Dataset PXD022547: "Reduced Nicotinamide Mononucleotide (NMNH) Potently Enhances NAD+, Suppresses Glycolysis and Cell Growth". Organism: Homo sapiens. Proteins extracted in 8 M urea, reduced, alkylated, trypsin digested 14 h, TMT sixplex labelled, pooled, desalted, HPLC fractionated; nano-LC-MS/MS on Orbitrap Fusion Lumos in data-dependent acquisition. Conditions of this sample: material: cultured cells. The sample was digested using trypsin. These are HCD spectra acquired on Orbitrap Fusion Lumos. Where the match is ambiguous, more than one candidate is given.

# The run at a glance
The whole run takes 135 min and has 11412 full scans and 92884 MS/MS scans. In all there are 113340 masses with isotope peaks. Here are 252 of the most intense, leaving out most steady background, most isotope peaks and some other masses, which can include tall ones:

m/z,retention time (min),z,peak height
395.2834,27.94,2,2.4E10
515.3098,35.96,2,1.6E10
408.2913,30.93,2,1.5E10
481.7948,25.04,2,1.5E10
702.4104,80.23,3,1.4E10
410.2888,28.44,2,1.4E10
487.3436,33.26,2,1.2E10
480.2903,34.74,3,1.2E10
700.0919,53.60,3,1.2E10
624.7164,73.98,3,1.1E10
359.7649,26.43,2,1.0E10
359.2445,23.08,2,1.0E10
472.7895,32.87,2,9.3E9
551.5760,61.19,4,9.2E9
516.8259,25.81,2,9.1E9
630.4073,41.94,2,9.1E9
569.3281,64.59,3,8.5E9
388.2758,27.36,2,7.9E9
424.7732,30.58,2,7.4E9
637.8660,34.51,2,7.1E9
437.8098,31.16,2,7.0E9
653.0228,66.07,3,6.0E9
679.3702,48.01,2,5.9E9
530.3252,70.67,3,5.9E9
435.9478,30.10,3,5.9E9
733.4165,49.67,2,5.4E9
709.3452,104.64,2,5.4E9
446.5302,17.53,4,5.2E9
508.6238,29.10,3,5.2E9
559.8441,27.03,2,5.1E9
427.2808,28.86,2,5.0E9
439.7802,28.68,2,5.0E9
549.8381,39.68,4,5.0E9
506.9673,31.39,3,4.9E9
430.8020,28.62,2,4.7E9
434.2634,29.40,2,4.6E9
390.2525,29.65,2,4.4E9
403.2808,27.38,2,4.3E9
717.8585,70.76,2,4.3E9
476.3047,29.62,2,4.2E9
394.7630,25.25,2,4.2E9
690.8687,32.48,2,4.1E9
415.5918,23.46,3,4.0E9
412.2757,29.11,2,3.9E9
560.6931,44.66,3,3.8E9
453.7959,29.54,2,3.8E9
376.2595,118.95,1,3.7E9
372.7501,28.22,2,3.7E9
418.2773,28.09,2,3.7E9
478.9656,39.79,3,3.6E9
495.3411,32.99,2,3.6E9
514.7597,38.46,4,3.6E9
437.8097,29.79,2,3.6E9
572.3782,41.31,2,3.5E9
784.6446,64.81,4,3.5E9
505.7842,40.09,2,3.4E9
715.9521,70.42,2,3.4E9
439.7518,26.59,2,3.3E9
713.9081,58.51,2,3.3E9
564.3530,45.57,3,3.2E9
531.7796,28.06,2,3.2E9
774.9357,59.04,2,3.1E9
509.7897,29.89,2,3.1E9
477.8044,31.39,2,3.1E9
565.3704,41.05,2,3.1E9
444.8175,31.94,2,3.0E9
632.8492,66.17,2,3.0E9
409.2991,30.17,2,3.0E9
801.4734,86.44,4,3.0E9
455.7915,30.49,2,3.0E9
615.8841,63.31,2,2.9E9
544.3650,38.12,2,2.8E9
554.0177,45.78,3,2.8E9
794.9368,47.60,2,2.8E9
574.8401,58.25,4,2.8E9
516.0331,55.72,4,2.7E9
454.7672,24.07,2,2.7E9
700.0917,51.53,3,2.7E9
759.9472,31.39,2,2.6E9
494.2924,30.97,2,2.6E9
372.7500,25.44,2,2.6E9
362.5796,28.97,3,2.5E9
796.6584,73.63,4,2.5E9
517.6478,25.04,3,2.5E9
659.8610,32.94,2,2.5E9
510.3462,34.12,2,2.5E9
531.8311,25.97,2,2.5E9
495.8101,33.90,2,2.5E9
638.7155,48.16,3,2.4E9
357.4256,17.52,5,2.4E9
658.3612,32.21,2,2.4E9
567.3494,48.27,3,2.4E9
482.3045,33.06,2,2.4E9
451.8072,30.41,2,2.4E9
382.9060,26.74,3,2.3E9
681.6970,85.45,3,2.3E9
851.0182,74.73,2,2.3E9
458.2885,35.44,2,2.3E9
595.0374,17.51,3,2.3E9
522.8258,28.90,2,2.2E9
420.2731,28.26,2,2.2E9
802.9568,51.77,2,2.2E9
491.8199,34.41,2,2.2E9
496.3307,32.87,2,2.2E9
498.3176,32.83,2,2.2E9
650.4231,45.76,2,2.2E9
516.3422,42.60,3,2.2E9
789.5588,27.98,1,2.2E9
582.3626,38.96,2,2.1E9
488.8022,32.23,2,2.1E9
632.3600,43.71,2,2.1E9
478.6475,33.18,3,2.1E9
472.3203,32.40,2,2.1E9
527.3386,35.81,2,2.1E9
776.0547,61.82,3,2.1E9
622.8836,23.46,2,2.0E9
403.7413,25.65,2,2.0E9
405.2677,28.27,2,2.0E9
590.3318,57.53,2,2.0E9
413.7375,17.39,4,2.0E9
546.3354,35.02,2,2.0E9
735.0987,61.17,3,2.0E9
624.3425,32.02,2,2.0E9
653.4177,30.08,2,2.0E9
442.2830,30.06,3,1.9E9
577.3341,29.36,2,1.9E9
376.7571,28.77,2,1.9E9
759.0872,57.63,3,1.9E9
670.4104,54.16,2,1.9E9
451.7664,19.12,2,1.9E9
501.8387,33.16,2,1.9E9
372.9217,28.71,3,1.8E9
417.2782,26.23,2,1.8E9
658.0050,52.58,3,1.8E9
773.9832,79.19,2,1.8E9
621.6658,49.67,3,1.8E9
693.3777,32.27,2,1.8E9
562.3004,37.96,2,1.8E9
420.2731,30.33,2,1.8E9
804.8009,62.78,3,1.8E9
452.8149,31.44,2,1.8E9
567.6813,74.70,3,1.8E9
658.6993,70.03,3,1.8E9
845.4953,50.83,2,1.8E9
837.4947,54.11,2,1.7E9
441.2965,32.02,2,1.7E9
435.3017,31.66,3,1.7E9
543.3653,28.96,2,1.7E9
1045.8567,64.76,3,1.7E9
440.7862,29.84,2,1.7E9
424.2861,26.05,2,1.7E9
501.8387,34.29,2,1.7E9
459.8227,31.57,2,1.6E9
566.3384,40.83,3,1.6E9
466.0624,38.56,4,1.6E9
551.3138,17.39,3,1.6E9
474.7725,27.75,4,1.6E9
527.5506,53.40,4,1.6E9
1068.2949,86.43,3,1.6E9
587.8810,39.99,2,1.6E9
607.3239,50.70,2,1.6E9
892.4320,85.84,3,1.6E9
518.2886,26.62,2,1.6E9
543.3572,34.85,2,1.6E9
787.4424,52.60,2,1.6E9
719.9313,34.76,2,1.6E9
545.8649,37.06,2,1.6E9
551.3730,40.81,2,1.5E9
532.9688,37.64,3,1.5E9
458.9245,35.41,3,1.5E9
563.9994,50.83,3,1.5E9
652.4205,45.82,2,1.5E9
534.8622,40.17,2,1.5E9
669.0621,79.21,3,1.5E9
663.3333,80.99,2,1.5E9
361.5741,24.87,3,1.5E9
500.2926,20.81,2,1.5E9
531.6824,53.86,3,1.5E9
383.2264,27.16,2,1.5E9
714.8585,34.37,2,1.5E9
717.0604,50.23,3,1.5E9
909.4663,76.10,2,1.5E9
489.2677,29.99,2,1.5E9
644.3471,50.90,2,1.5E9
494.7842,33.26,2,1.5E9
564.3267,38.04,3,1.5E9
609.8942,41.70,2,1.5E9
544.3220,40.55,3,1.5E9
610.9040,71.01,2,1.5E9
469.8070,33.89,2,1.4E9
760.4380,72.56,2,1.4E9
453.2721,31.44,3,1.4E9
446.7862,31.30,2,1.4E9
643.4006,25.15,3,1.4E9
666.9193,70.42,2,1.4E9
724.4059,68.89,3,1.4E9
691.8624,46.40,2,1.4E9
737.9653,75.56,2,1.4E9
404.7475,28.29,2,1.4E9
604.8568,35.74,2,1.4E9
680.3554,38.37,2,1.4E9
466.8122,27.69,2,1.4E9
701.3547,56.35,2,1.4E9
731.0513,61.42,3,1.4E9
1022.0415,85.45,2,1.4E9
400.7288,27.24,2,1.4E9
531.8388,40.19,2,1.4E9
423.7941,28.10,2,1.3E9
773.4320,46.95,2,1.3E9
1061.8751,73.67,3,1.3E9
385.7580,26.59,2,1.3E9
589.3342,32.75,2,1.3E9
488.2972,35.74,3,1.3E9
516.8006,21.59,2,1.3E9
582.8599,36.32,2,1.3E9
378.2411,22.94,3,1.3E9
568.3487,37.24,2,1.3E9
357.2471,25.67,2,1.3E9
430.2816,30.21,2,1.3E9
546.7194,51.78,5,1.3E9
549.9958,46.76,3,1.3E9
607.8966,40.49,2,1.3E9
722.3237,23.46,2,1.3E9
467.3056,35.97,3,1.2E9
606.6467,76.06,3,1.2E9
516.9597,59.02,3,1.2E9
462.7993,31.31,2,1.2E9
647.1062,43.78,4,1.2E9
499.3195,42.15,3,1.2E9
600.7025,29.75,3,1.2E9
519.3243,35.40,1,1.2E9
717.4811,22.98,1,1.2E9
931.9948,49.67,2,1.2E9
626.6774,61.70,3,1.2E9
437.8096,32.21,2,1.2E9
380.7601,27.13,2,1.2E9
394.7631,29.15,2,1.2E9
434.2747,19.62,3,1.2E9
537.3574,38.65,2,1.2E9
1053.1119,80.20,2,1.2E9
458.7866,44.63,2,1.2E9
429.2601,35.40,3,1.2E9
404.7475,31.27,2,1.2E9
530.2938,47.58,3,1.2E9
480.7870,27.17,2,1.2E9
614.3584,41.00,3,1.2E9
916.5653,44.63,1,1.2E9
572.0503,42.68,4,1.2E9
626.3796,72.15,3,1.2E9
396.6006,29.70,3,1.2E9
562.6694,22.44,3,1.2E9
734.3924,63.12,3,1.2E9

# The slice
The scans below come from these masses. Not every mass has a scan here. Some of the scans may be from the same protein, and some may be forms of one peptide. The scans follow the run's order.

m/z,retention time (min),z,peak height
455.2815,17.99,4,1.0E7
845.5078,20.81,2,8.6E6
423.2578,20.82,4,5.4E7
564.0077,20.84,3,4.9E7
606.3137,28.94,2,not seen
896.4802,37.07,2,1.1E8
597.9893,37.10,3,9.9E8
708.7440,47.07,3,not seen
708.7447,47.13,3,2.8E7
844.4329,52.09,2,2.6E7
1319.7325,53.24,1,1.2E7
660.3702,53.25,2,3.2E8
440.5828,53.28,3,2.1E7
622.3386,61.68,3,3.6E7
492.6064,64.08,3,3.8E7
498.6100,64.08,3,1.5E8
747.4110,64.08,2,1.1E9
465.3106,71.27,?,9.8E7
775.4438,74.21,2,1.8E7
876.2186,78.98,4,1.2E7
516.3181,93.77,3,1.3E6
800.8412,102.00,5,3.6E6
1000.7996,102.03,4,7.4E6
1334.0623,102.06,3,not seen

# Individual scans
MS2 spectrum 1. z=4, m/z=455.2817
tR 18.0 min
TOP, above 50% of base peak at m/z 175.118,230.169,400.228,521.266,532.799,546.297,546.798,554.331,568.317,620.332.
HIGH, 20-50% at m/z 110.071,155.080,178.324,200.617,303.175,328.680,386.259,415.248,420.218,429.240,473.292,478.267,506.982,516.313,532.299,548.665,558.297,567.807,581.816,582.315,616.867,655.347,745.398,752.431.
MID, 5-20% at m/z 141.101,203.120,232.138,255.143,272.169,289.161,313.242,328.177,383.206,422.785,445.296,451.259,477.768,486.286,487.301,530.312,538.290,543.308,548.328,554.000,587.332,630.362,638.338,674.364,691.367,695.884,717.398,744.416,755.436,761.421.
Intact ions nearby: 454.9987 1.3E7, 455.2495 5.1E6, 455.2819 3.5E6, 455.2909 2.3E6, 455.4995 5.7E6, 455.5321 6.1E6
Peak annotations: 175.118 -> y_1 | 272.169 -> y_2 | 422.785 -> b_3++ | 487.301 -> b_4++ | 516.313 -> b_7+++ | 548.665 -> b_8+++ | 255.143 -> y_2-NH3 | 230.169 -> intact tag
Candidate sequences:
* (tmt)-KK(tmt)EESEK(tmt)PR	unlikely
* K(tmt)K(tmt)EESEK(tmt)PR	unlikely

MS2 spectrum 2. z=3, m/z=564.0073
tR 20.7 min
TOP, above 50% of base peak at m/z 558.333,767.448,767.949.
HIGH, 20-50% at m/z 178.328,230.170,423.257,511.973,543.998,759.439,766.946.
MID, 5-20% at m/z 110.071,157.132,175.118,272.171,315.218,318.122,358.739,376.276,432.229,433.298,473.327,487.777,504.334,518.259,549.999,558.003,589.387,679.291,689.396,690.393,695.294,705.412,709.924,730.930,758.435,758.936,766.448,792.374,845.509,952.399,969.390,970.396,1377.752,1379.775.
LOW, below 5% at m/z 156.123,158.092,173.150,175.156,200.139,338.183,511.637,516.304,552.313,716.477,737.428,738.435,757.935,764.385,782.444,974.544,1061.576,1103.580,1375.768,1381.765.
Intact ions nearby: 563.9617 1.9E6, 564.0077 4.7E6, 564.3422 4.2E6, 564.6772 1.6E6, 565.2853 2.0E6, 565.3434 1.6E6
Peak annotations: 175.118 -> y_1 | 272.171 -> y_2 | 315.218 -> y_3++ | 974.544 -> y_6 | 487.777 -> y_6++ | 1103.580 -> y_7 | 716.477 -> b_2 | 358.739 -> b_2++ | 845.509 -> b_3 | 423.257 -> b_3++ | 1061.576 -> b_5 | 709.924 -> b_6++ | 158.092 -> y_1-NH3 | 558.003 -> prec-H2O+++ | 558.333 -> prec-NH3+++ | 230.170 -> intact tag
Candidate sequences:
* (tmt)-K(tmt)EESEK(tmt)PR	confident

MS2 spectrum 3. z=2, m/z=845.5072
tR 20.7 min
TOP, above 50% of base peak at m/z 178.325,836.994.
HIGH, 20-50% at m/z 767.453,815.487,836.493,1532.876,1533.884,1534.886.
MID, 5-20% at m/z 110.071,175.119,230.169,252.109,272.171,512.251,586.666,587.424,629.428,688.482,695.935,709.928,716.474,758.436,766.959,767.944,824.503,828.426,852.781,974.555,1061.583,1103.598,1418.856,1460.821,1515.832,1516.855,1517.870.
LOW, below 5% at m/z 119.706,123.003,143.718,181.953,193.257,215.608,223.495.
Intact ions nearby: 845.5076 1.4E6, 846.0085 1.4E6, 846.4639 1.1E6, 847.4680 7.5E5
The same neutral mass as scan 2, in a different charge state and at about the same time. Shared peaks include scan 2's b_2, b_5, b_6++, y_1, y_2, y_6 and y_7.
Peak annotations: 175.119 -> y_1 | 272.171 -> y_2 | 629.428 -> y_3 | 974.555 -> y_6 | 1103.598 -> y_7 | 587.424 -> b_1 | 716.474 -> b_2 | 1061.583 -> b_5 | 1418.856 -> b_6 | 709.928 -> b_6++ | 688.482 -> a_2 | 836.493 -> prec-H2O++ | 836.994 -> prec-NH3++ | 230.169 -> intact tag
Candidate sequences:
* (tmt)-K(tmt)EESEK(tmt)PR	confident

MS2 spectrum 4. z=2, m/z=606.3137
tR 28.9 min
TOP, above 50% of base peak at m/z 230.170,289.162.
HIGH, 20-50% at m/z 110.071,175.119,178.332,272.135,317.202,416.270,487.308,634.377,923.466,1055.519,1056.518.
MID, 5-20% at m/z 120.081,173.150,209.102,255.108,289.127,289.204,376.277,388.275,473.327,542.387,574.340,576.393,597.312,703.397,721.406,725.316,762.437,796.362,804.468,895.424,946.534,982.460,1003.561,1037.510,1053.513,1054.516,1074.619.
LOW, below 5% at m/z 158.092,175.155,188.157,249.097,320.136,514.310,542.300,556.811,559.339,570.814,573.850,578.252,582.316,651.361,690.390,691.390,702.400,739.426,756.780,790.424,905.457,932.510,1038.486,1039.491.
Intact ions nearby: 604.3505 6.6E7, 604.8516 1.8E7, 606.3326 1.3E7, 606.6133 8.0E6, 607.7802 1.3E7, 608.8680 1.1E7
Peak annotations: 175.119 -> y_1 | 289.162 -> y_2 | 578.252 -> y_5 | 725.316 -> y_6 | 796.362 -> y_7 | 895.424 -> y_8 | 317.202 -> b_1 | 416.270 -> b_2 | 487.308 -> b_3 | 634.377 -> b_4 | 721.406 -> b_5 | 923.466 -> b_7 | 1037.510 -> b_8 | 158.092 -> y_1-NH3 | 272.135 -> y_2-NH3 | 703.397 -> b_5-H2O | 790.424 -> b_6-H2O | 905.457 -> b_7-H2O | 289.204 -> a_1 | 388.275 -> a_2 | 597.312 -> prec-H2O++ | 120.081 -> imm F | 230.170 -> intact tag
Candidate sequences:
* (tmt)-SVAFSSDNR	confident

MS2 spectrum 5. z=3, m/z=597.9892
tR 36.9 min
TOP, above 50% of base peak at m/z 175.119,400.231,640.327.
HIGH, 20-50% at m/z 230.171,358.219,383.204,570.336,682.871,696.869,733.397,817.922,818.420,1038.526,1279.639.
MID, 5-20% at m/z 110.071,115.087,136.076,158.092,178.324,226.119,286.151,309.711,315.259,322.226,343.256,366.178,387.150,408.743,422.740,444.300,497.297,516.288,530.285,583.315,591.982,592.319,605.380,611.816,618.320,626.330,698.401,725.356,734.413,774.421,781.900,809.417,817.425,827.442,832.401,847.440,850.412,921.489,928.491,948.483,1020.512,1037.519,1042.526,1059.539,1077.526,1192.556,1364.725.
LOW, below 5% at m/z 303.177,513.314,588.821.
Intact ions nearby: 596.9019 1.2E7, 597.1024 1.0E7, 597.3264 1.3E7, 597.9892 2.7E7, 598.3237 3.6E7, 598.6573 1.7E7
Peak annotations: 175.119 -> y_1 | 303.177 -> y_2 | 400.231 -> y_3 | 513.314 -> y_4 | 570.336 -> y_5 | 733.397 -> y_6 | 847.440 -> y_7 | 948.483 -> y_8 | 1077.526 -> y_9 | 1192.556 -> y_10 | 725.356 -> y_12++ | 343.256 -> b_1 | 444.300 -> b_2 | 358.219 -> b_4++ | 422.740 -> b_5++ | 530.285 -> b_7++ | 611.816 -> b_8++ | 1279.639 -> b_9 | 640.327 -> b_9++ | 696.869 -> b_10++ | 809.417 -> b_12++ | 158.092 -> y_1-NH3 | 286.151 -> y_2-NH3 | 383.204 -> y_3-NH3 | 698.401 -> b_4-NH3 | 827.442 -> b_5-NH3 | 928.491 -> b_6-NH3 | 1042.526 -> b_7-NH3 | 315.259 -> a_1 | 591.982 -> prec-H2O+++ | 592.319 -> prec-NH3+++ | 226.119 -> internal PQ | 136.076 -> imm Y | 230.171 -> intact tag
Candidate sequences:
* (tmt)-LTRDETNYGIPQR	confident

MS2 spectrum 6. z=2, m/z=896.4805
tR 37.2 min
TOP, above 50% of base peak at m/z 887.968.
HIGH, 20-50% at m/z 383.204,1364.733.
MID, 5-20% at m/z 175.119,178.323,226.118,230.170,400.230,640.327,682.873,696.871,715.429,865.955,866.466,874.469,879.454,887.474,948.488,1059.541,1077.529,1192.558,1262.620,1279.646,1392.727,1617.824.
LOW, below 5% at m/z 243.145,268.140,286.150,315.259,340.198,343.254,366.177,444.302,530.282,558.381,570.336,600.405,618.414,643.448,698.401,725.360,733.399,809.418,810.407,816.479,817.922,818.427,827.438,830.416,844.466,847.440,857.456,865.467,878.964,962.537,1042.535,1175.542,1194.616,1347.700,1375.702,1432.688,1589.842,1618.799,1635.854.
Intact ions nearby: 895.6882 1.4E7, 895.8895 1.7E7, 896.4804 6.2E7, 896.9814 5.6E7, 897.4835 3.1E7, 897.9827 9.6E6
The same neutral mass as scan 5, at another charge and at about the same time. Shared peaks include scan 5's y_3, y_5, y_6, y_7, y_8, y_9, y_10 and y_12++.
Peak annotations: 175.119 -> y_1 | 400.230 -> y_3 | 570.336 -> y_5 | 733.399 -> y_6 | 847.440 -> y_7 | 948.488 -> y_8 | 1077.529 -> y_9 | 1192.558 -> y_10 | 725.360 -> y_12++ | 343.254 -> b_1 | 444.302 -> b_2 | 600.405 -> b_3 | 715.429 -> b_4 | 844.466 -> b_5 | 530.282 -> b_7++ | 1279.646 -> b_9 | 640.327 -> b_9++ | 1392.727 -> b_10 | 696.871 -> b_10++ | 1617.824 -> b_12 | 809.418 -> b_12++ | 286.150 -> y_2-NH3 | 383.204 -> y_3-NH3 | 830.416 -> y_7-NH3 | 1175.542 -> y_10-NH3 | 1432.688 -> y_12-NH3 | 698.401 -> b_4-NH3 | 827.438 -> b_5-NH3 | 1042.535 -> b_7-NH3 | 1262.620 -> b_9-NH3 | 1375.702 -> b_10-NH3 | 315.259 -> a_1 | 816.479 -> a_5 | 1364.733 -> a_10 | 1589.842 -> a_12 | 887.474 -> prec-H2O++ | 887.968 -> prec-NH3++ | 226.118 -> internal PQ | 230.170 -> intact tag
Candidate sequences:
* (tmt)-LTRDETNYGIPQR	confident

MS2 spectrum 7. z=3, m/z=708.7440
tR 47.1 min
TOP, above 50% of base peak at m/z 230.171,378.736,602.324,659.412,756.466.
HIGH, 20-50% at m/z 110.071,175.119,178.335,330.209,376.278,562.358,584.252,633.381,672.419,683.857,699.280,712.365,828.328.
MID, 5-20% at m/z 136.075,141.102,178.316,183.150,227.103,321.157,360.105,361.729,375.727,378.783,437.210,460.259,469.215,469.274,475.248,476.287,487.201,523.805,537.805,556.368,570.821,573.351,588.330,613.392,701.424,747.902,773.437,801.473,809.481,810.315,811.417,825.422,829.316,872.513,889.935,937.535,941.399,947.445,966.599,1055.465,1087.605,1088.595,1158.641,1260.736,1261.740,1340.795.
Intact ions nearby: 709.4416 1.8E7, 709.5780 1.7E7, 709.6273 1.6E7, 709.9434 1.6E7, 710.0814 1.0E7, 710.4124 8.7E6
Peak annotations: 376.278 -> y_1 | 562.358 -> y_2 | 659.412 -> y_3 | 330.209 -> y_3++ | 756.466 -> y_4 | 378.736 -> y_4++ | 966.599 -> y_6 | 633.381 -> b_4 | 801.473 -> b_6 | 872.513 -> b_7 | 1087.605 -> b_10 | 1158.641 -> b_11 | 570.821 -> b_11-H2O++ | 773.437 -> b_15-NH3++ | 556.368 -> internal TK(tmt)P | 230.171 -> intact tag
Candidate sequences:
* SSTK(tmt)PAAGGTAPLPPWK(tmt)	confident

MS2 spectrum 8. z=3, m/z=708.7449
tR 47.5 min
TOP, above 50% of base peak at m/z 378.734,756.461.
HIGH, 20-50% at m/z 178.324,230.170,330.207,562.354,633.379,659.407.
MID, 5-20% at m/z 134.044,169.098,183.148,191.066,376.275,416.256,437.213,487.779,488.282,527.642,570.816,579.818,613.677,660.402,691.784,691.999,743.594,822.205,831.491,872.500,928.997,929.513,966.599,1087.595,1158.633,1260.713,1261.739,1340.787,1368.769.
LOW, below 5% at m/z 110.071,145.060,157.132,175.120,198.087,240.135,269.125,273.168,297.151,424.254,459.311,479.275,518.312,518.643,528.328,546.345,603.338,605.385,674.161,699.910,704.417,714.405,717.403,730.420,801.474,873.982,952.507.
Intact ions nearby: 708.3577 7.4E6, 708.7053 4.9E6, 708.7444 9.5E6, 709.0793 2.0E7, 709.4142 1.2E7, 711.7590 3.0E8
Same precursor as scan 7 and at about the same time. Recurring here: scan 7's b_11, y_1, y_2, y_3, y_3++, y_4, y_4++ and y_6.
Peak annotations: 376.275 -> y_1 | 562.354 -> y_2 | 659.407 -> y_3 | 330.207 -> y_3++ | 756.461 -> y_4 | 378.734 -> y_4++ | 966.599 -> y_6 | 633.379 -> b_4 | 801.474 -> b_6 | 872.500 -> b_7 | 1087.595 -> b_10 | 1158.633 -> b_11 | 579.818 -> b_11++ | 1368.769 -> b_13 | 273.168 -> y_2-NH3++ | 570.816 -> b_11-H2O++ | 605.385 -> a_4 | 169.098 -> internal PA | 240.135 -> internal PAA | 459.311 -> internal TK(tmt) | 546.345 -> internal STK(tmt) | 230.170 -> intact tag
Candidate sequences:
* SSTK(tmt)PAAGGTAPLPPWK(tmt)	confident

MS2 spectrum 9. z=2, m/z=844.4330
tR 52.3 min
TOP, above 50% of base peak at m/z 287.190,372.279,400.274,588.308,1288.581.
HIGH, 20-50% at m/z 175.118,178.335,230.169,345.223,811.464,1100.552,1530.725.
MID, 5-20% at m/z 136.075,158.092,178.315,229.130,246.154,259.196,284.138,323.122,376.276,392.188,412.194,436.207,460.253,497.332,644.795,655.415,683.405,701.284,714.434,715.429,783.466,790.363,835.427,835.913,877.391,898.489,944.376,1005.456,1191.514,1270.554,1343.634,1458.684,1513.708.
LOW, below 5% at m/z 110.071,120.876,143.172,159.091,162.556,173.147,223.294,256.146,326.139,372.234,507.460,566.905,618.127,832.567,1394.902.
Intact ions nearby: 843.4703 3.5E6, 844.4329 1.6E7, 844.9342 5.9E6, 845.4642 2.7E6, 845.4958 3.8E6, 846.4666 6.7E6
Peak annotations: 175.118 -> y_1 | 246.154 -> y_2 | 345.223 -> y_3 | 460.253 -> y_4 | 588.308 -> y_5 | 790.363 -> y_7 | 877.391 -> y_8 | 1005.456 -> y_9 | 1288.581 -> y_11 | 644.795 -> y_11++ | 287.190 -> b_1 | 400.274 -> b_2 | 497.332 -> b_3 | 683.405 -> b_4 | 811.464 -> b_5 | 898.489 -> b_6 | 1100.552 -> b_8 | 1343.634 -> b_10 | 158.092 -> y_1-NH3 | 229.130 -> y_2-NH3 | 259.196 -> a_1 | 372.279 -> a_2 | 783.466 -> a_5 | 835.427 -> prec-H2O++ | 835.913 -> prec-NH3++ | 256.146 -> internal PW-CO | 284.138 -> internal PW | 412.194 -> internal PWQ | 701.284 -> internal PWQSSD | 159.091 -> imm W | 230.169 -> intact tag
Candidate sequences:
* (tmt)-GLPWQSSDQDVAR	confident

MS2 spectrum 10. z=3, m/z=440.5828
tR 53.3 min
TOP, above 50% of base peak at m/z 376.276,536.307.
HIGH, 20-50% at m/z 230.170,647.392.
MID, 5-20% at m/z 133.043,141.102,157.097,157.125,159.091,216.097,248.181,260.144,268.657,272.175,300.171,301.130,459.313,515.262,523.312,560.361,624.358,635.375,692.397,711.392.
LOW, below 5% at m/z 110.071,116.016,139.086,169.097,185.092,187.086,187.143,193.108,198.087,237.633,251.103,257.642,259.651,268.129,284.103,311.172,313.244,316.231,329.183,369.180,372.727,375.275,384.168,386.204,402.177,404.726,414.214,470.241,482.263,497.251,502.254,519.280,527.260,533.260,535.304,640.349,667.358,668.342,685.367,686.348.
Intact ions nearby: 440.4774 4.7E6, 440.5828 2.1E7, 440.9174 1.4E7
Peak annotations: 376.276 -> y_1 | 536.307 -> y_2 | 268.657 -> y_2++ | 635.375 -> y_3 | 692.397 -> y_4 | 300.171 -> b_2 | 414.214 -> b_3 | 515.262 -> b_4 | 685.367 -> b_6 | 519.280 -> y_2-NH3 | 260.144 -> y_2-NH3++ | 497.251 -> b_4-H2O | 667.358 -> b_6-H2O | 668.342 -> b_6-NH3 | 272.175 -> a_2 | 157.097 -> internal GV | 198.087 -> internal NT-H2O | 216.097 -> internal NT | 301.130 -> internal WN | 311.172 -> internal NTL-H2O | 329.183 -> internal NTL | 384.168 -> internal WNT-H2O | 386.204 -> internal NTLG | 402.177 -> internal WNT | 133.043 -> imm C(cam) | 159.091 -> imm W | 230.170 -> intact tag
Candidate sequences:
* LWNTLGVC(cam)K(tmt)	confident

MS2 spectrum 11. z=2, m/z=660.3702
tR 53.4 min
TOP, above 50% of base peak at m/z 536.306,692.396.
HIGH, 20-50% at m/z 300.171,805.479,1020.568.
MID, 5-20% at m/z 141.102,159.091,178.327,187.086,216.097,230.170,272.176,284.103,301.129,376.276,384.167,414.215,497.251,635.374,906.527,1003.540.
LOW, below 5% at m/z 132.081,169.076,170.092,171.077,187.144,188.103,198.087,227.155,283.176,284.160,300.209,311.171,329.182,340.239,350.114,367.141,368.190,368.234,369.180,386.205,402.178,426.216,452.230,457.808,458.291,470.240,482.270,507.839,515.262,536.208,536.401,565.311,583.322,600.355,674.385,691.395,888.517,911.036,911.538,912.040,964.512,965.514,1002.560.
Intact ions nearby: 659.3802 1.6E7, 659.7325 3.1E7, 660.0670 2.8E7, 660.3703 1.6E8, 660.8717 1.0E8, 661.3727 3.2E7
Same neutral mass as scan 10, in a different charge state and at about the same time. Shared peaks include scan 10's b_2, b_3, b_4, y_1, y_2, y_3 and y_4.
Peak annotations: 376.276 -> y_1 | 536.306 -> y_2 | 635.374 -> y_3 | 692.396 -> y_4 | 805.479 -> y_5 | 906.527 -> y_6 | 1020.568 -> y_7 | 300.171 -> b_2 | 414.215 -> b_3 | 515.262 -> b_4 | 674.385 -> y_4-H2O | 888.517 -> y_6-H2O | 1002.560 -> y_7-H2O | 1003.540 -> y_7-NH3 | 497.251 -> b_4-H2O | 272.176 -> a_2 | 188.103 -> internal NT-CO | 198.087 -> internal NT-H2O | 216.097 -> internal NT | 301.129 -> internal WN | 311.171 -> internal NTL-H2O | 329.182 -> internal NTL | 384.167 -> internal WNT-H2O | 386.205 -> internal NTLG | 402.178 -> internal WNT | 159.091 -> imm W | 230.170 -> intact tag
Candidate sequences:
* LWNTLGVC(cam)K(tmt)	confident

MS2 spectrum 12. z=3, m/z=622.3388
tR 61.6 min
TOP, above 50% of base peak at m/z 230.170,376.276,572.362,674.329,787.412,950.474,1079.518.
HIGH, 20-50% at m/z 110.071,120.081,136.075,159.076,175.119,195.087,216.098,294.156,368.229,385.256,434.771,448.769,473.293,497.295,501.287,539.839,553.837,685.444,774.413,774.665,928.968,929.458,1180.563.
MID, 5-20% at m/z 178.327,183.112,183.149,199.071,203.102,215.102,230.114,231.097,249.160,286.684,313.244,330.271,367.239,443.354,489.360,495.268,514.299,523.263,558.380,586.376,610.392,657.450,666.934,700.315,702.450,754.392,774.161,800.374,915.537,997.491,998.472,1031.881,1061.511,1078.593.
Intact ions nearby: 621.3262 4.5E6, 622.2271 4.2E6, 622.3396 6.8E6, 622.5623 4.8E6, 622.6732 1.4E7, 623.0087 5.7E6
Peak annotations: 175.119 -> y_1 | 385.256 -> y_3 | 514.299 -> y_4 | 674.329 -> y_5 | 787.412 -> y_6 | 950.474 -> y_7 | 1079.518 -> y_8 | 1180.563 -> y_9 | 215.102 -> b_2 | 572.362 -> b_3 | 286.684 -> b_3++ | 685.444 -> b_4 | 915.537 -> b_6 | 1078.593 -> b_7 | 368.229 -> y_3-NH3 | 1061.511 -> y_8-H2O | 657.450 -> a_4 | 586.376 -> internal DK(tmt)I | 136.075 -> imm Y | 230.170 -> intact tag
Candidate sequences:
* VDK(tmt)ITEYLC(cam)EPLR	confident

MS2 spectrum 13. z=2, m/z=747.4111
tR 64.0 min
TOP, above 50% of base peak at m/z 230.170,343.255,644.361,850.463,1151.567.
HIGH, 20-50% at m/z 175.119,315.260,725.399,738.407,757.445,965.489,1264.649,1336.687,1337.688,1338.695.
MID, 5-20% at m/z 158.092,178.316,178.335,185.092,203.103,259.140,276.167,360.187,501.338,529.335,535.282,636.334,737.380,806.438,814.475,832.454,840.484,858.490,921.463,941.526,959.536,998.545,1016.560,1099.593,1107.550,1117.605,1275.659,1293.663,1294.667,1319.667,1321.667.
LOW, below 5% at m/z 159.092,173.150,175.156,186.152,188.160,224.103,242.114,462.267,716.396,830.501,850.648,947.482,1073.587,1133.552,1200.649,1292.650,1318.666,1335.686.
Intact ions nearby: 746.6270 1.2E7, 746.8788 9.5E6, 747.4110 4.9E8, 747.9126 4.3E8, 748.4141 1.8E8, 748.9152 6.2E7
Peak annotations: 175.119 -> y_1 | 276.167 -> y_2 | 535.282 -> y_5 | 636.334 -> y_6 | 737.380 -> y_7 | 850.463 -> y_8 | 965.489 -> y_9 | 1151.567 -> y_10 | 343.255 -> b_1 | 529.335 -> b_2 | 644.361 -> b_3 | 757.445 -> b_4 | 858.490 -> b_5 | 959.536 -> b_6 | 1016.560 -> b_7 | 1117.605 -> b_8 | 158.092 -> y_1-NH3 | 259.140 -> y_2-NH3 | 360.187 -> y_3-NH3 | 832.454 -> y_8-H2O | 947.482 -> y_9-H2O | 1133.552 -> y_10-H2O | 840.484 -> b_5-H2O | 941.526 -> b_6-H2O | 998.545 -> b_7-H2O | 1099.593 -> b_8-H2O | 1200.649 -> b_9-H2O | 315.260 -> a_1 | 501.338 -> a_2 | 830.501 -> a_5 | 738.407 -> prec-H2O++ | 185.092 -> internal TT-H2O | 203.103 -> internal TT | 159.092 -> imm W | 230.170 -> intact tag
Candidate sequences:
* (tmt)-LWDLTTGTTTR	confident

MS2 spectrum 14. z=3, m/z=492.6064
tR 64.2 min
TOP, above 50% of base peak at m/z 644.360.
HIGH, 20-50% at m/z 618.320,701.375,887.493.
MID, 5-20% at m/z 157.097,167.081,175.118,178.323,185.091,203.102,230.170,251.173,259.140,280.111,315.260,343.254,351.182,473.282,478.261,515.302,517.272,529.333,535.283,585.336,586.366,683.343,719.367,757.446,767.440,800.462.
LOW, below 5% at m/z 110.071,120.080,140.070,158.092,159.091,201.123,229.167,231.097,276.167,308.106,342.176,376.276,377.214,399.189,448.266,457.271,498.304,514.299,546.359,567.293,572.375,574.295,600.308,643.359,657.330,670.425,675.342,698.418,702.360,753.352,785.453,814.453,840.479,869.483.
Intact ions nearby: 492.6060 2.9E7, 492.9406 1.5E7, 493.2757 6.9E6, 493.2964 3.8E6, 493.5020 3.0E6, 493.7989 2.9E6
Peak annotations: none made
Candidate sequences: unknown

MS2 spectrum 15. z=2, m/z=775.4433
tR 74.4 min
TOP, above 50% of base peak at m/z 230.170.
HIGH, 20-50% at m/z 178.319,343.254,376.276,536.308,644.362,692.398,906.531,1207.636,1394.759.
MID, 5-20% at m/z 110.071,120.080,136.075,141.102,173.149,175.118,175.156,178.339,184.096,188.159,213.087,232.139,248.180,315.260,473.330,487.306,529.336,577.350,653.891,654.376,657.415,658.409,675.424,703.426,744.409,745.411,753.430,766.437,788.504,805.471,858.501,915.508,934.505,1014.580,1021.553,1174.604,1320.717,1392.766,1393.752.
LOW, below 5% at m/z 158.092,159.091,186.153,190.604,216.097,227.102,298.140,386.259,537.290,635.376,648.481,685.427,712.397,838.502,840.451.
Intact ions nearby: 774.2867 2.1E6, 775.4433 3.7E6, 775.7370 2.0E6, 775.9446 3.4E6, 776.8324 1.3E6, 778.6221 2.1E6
Compared with scan 10, the neutral mass is about 230.15 Da heavier. Shared peaks include that scan's y_1, y_2, y_3 and y_4. Moved by the same mass: scan 10's b_3 to 644.362, b_4 to 745.411, b_6 to 915.508.
Peak annotations: 376.276 -> y_1 | 536.308 -> y_2 | 635.376 -> y_3 | 692.398 -> y_4 | 805.471 -> y_5 | 906.531 -> y_6 | 1021.553 -> y_7 | 1207.636 -> y_8 | 343.254 -> b_1 | 529.336 -> b_2 | 644.362 -> b_3 | 745.411 -> b_4 | 858.501 -> b_5 | 915.508 -> b_6 | 1014.580 -> b_7 | 1174.604 -> b_8 | 315.260 -> a_1 | 766.437 -> prec-H2O++ | 159.091 -> imm W | 230.170 -> intact tag
Candidate sequences:
* (tmt)-LWN(deam)TLGVC(cam)K(tmt)	confident

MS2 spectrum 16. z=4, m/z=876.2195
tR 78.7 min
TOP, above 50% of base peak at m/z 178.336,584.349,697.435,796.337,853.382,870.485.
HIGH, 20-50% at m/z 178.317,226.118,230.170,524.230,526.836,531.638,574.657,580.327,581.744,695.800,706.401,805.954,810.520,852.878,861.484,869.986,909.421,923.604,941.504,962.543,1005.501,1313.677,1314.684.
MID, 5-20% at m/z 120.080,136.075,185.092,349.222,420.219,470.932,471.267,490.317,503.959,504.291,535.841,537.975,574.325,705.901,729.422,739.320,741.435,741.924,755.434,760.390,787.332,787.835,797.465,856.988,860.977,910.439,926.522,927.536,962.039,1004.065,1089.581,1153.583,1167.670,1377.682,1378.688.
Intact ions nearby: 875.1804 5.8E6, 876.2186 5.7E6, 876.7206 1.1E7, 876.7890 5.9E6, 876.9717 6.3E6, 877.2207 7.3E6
Peak annotations: 420.219 -> y_4 | 1005.501 -> y_9 | 1377.682 -> y_12 | 526.836 -> b_6++ | 1167.670 -> b_7 | 584.349 -> b_7++ | 705.901 -> b_9++ | 470.932 -> b_9+++ | 755.434 -> b_10++ | 503.959 -> b_10+++ | 805.954 -> b_11++ | 869.986 -> b_12++ | 580.327 -> b_12+++ | 926.522 -> b_13++ | 962.039 -> b_14++ | 729.422 -> y_7-CH4SO | 941.504 -> y_9-CH4SO | 1313.677 -> y_12-CH4SO | 860.977 -> b_12-H2O++ | 861.484 -> b_12-NH3++ | 1004.065 -> b_15-NH3++ | 120.080 -> imm F | 230.170 -> intact tag | 471.267 -> b_9+++ isotope | 504.291 -> b_10+++ isotope | 706.401 -> b_9++ isotope | 870.485 -> b_12++ isotope | 962.543 -> b_14++ isotope | 1314.684 -> y_12-CH4SO isotope | 1378.688 -> y_12 isotope
Candidate sequences:
* (tmt)-GTLK(tmt)GHN(deam)GWVTQIATTPQFPDM(ox)ILSASR	probable

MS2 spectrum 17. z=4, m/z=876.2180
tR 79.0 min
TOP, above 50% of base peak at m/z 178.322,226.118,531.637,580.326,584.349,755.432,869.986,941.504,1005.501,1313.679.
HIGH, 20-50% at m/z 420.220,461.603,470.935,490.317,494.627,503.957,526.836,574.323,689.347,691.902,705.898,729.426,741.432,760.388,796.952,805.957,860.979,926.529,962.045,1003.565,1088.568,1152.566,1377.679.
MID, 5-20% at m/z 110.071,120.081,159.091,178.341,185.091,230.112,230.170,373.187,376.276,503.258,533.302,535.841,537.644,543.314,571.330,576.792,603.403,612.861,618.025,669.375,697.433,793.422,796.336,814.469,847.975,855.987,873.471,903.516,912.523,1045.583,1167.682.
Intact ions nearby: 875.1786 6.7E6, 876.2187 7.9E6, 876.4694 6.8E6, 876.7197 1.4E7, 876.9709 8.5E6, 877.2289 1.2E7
Same precursor as scan 16 and at about the same time. Recurring here: scan 16's b_11++, b_12++, b_12+++, b_13++, b_14++, y_4, y_9 and y_12.
Peak annotations: 420.220 -> y_4 | 533.302 -> y_5 | 793.422 -> y_7 | 1005.501 -> y_9 | 503.258 -> y_9++ | 1152.566 -> y_10 | 576.792 -> y_10++ | 1377.679 -> y_12 | 689.347 -> y_12++ | 526.836 -> b_6++ | 1167.682 -> b_7 | 584.349 -> b_7++ | 612.861 -> b_8++ | 705.898 -> b_9++ | 470.935 -> b_9+++ | 755.432 -> b_10++ | 503.957 -> b_10+++ | 805.957 -> b_11++ | 537.644 -> b_11+++ | 869.986 -> b_12++ | 580.326 -> b_12+++ | 926.529 -> b_13++ | 618.025 -> b_13+++ | 962.045 -> b_14++ | 729.426 -> y_7-CH4SO | 941.504 -> y_9-CH4SO | 1088.568 -> y_10-CH4SO | 1313.679 -> y_12-CH4SO | 796.952 -> b_11-H2O++ | 860.979 -> b_12-H2O++ | 1003.565 -> b_15-H2O++ | 226.118 -> internal PQ | 230.112 -> internal TQ | 373.187 -> internal PQF | 110.071 -> imm H | 120.081 -> imm F | 159.091 -> imm W | 230.170 -> intact tag
Candidate sequences:
* (tmt)-GTLK(tmt)GHN(deam)GWVTQIATTPQFPDM(ox)ILSASR	confident

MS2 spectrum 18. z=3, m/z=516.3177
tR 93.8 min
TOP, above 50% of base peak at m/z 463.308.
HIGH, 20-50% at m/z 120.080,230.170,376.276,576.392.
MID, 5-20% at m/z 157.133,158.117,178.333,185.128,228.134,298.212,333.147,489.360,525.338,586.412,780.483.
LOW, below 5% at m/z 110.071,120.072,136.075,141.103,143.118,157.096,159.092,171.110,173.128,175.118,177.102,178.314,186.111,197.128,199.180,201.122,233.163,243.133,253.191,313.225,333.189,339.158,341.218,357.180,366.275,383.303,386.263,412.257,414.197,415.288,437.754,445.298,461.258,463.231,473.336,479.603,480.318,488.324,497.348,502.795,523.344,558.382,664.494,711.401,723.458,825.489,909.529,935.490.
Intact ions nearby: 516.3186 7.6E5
Peak annotations: 376.276 -> y_1 | 463.308 -> y_2 | 576.392 -> y_3 | 723.458 -> y_4 | 780.483 -> y_5 | 909.529 -> y_6 | 185.128 -> b_2 | 298.212 -> b_3 | 525.338 -> b_6 | 445.298 -> y_2-H2O | 558.382 -> y_3-H2O | 157.133 -> a_2 | 497.348 -> a_6 | 173.128 -> internal LS-CO | 201.122 -> internal LS | 228.134 -> internal IGG | 243.133 -> internal LE | 341.218 -> internal LIGG | 357.180 -> internal GGLE | 120.080 -> imm F | 230.170 -> intact tag
Candidate sequences:
* LALIGGLEGFLSK(tmt)	confident

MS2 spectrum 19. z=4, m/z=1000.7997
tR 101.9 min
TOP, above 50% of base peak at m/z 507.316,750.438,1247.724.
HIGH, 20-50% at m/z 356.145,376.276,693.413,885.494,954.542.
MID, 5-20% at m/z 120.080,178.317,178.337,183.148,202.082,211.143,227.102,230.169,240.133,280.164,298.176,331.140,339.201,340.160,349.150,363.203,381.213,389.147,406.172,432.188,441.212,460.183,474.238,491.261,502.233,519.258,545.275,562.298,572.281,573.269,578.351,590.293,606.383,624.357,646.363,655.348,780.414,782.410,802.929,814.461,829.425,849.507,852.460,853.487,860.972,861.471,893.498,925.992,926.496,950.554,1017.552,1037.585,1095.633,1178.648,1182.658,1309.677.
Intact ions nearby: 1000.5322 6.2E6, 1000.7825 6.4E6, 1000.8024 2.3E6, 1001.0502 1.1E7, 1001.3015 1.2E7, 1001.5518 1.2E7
Peak annotations: 376.276 -> y_1 | 507.316 -> y_2 | 606.383 -> y_3 | 693.413 -> y_4 | 750.438 -> y_5 | 849.507 -> y_6 | 950.554 -> y_7 | 1037.585 -> y_8 | 1247.724 -> y_10 | 202.082 -> b_2 | 349.150 -> b_3 | 406.172 -> b_4 | 519.258 -> b_5 | 590.293 -> b_6 | 829.425 -> b_9 | 331.140 -> b_3-H2O | 389.147 -> b_4-NH3 | 502.233 -> b_5-NH3 | 572.281 -> b_6-H2O | 573.269 -> b_6-NH3 | 925.992 -> b_19-H2O++ | 926.496 -> b_19-NH3++ | 491.261 -> a_5 | 562.298 -> a_6 | 183.148 -> internal PL-CO | 211.143 -> internal PL | 240.133 -> internal APA | 280.164 -> internal PLS-H2O | 298.176 -> internal PLS | 339.201 -> internal PLQ | 340.160 -> internal PNQ | 441.212 -> internal PNQT | 646.363 -> internal PLQVHA | 120.080 -> imm F | 230.169 -> intact tag
Candidate sequences:
* NSFGLAPAAPLQVHAPLSPNQTVEISLPLSTVGSVMK(tmt)	probable

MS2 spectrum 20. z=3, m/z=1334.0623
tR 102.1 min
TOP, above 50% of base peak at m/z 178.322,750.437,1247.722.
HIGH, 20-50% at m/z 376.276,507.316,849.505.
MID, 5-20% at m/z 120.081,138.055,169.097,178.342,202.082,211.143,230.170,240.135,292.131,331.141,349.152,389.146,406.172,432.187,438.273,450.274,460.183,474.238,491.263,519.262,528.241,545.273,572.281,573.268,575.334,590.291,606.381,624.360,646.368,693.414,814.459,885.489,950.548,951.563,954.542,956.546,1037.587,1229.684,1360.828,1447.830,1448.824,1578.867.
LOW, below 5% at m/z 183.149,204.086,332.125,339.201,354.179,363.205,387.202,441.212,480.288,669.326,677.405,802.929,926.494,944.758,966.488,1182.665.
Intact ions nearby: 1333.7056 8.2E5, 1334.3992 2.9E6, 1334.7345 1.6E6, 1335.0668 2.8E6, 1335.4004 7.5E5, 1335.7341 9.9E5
Same neutral mass as scan 19, at another charge and at about the same time. Shared peaks include scan 19's y_2, y_3, y_4, y_5, y_6, y_7, y_8 and y_10.
Peak annotations: 376.276 -> y_1 | 507.316 -> y_2 | 606.381 -> y_3 | 693.414 -> y_4 | 750.437 -> y_5 | 849.505 -> y_6 | 950.548 -> y_7 | 1037.587 -> y_8 | 1247.722 -> y_10 | 624.360 -> y_10++ | 1360.828 -> y_11 | 1447.830 -> y_12 | 202.082 -> b_2 | 349.152 -> b_3 | 406.172 -> b_4 | 519.262 -> b_5 | 590.291 -> b_6 | 331.141 -> b_3-H2O | 332.125 -> b_3-NH3 | 389.146 -> b_4-NH3 | 572.281 -> b_6-H2O | 573.268 -> b_6-NH3 | 669.326 -> b_7-H2O | 926.494 -> b_19-NH3++ | 491.263 -> a_5 | 169.097 -> internal AP | 183.149 -> internal PL-CO | 211.143 -> internal PL | 240.135 -> internal APA | 292.131 -> internal SFG | 339.201 -> internal PLQ | 438.273 -> internal PLQV | 441.212 -> internal PNQT | 450.274 -> internal PAAPL | 646.368 -> internal PLQVHA | 120.081 -> imm F | 230.170 -> intact tag | 1448.824 -> y_12 isotope
Candidate sequences:
* NSFGLAPAAPLQVHAPLSPNQTVEISLPLSTVGSVMK(tmt)	probable

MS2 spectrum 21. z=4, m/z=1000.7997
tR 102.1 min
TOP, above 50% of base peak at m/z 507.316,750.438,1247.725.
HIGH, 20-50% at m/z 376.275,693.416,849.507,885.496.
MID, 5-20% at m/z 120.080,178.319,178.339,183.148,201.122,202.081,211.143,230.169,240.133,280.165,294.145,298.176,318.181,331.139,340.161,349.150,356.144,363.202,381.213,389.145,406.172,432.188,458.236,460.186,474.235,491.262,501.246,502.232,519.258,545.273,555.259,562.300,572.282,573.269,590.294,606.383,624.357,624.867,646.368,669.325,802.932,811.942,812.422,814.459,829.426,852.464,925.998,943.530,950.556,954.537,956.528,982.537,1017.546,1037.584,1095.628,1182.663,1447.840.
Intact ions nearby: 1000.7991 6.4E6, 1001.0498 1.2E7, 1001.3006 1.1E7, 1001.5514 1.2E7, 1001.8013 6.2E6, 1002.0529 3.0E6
The same precursor as scan 19 and at about the same time. Recurring here: scan 19's y_2, y_3, y_4, y_5, y_6, y_7, y_8 and y_10.
Peak annotations: 376.275 -> y_1 | 507.316 -> y_2 | 606.383 -> y_3 | 693.416 -> y_4 | 750.438 -> y_5 | 849.507 -> y_6 | 950.556 -> y_7 | 1037.584 -> y_8 | 1247.725 -> y_10 | 1447.840 -> y_12 | 202.081 -> b_2 | 349.150 -> b_3 | 406.172 -> b_4 | 519.258 -> b_5 | 590.294 -> b_6 | 829.426 -> b_9 | 331.139 -> b_3-H2O | 389.145 -> b_4-NH3 | 501.246 -> b_5-H2O | 502.232 -> b_5-NH3 | 572.282 -> b_6-H2O | 573.269 -> b_6-NH3 | 925.998 -> b_19-H2O++ | 491.262 -> a_5 | 562.300 -> a_6 | 183.148 -> internal PL-CO | 201.122 -> internal LS | 211.143 -> internal PL | 240.133 -> internal APA | 280.165 -> internal PLS-H2O | 298.176 -> internal PLS | 318.181 -> internal FGL | 340.161 -> internal PNQ | 646.368 -> internal PLQVHA | 669.325 -> internal PNQTVE | 120.080 -> imm F | 230.169 -> intact tag
Candidate sequences:
* NSFGLAPAAPLQVHAPLSPNQTVEISLPLSTVGSVMK(tmt)	probable

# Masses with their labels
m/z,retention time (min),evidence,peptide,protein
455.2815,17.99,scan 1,(tmt)-KK(tmt)EESEK(tmt)PR (only a guess),"CBX1, if the peptide is right"
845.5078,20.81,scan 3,(tmt)-K(tmt)EESEK(tmt)PR,CBX1
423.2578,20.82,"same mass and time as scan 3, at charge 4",(tmt)-K(tmt)EESEK(tmt)PR,CBX1
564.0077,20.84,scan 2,(tmt)-K(tmt)EESEK(tmt)PR,CBX1
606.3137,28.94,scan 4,(tmt)-SVAFSSDNR,RACK1
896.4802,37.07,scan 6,(tmt)-LTRDETNYGIPQR,RACK1
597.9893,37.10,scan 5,(tmt)-LTRDETNYGIPQR,RACK1
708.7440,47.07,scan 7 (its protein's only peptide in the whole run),SSTK(tmt)PAAGGTAPLPPWK(tmt),ZYX (rests on one peptide)
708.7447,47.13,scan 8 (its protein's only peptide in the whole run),SSTK(tmt)PAAGGTAPLPPWK(tmt),ZYX (rests on one peptide)
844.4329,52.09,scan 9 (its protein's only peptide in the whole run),(tmt)-GLPWQSSDQDVAR,ESRP2 (rests on one peptide)
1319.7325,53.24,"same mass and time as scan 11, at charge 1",LWNTLGVC(cam)K(tmt),RACK1
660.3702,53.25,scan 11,LWNTLGVC(cam)K(tmt),RACK1
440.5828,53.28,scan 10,LWNTLGVC(cam)K(tmt),RACK1
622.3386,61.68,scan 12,VDK(tmt)ITEYLC(cam)EPLR,AP1B1 (or a close relative)
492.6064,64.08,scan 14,unlabelled,-
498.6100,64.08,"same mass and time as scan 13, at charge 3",(tmt)-LWDLTTGTTTR,RACK1
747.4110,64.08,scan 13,(tmt)-LWDLTTGTTTR,RACK1
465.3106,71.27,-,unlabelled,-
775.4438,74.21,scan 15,(tmt)-LWN(deam)TLGVC(cam)K(tmt),RACK1
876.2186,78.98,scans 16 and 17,(tmt)-GTLK(tmt)GHN(deam)GWVTQIATTPQFPDM(ox)ILSASR,RACK1
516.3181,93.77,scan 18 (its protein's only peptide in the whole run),LALIGGLEGFLSK(tmt),PTCD1 (rests on one peptide)
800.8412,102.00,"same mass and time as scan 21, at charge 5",NSFGLAPAAPLQVHAPLSPNQTVEISLPLSTVGSVMK(tmt),AP1B1
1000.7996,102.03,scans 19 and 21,NSFGLAPAAPLQVHAPLSPNQTVEISLPLSTVGSVMK(tmt),AP1B1
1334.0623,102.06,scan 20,NSFGLAPAAPLQVHAPLSPNQTVEISLPLSTVGSVMK(tmt),AP1B1

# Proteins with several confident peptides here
- Scans 4, 5, 6, 10, 11, 13, 15, 16 and 17: 5 peptides of Small ribosomal subunit protein RACK1 (RACK1, P63244). These scans cover residues 9-36, 45-57, 89-99, 110-118 and 131-139 of its 317 residues.
- Scans 12, 19, 20 and 21: 2 peptides of AP-1 complex subunit beta-1 (AP1B1, Q10567). These scans cover residues 115-127 and 769-805 of its 949 residues. 1 of the peptides could also come from a close relative.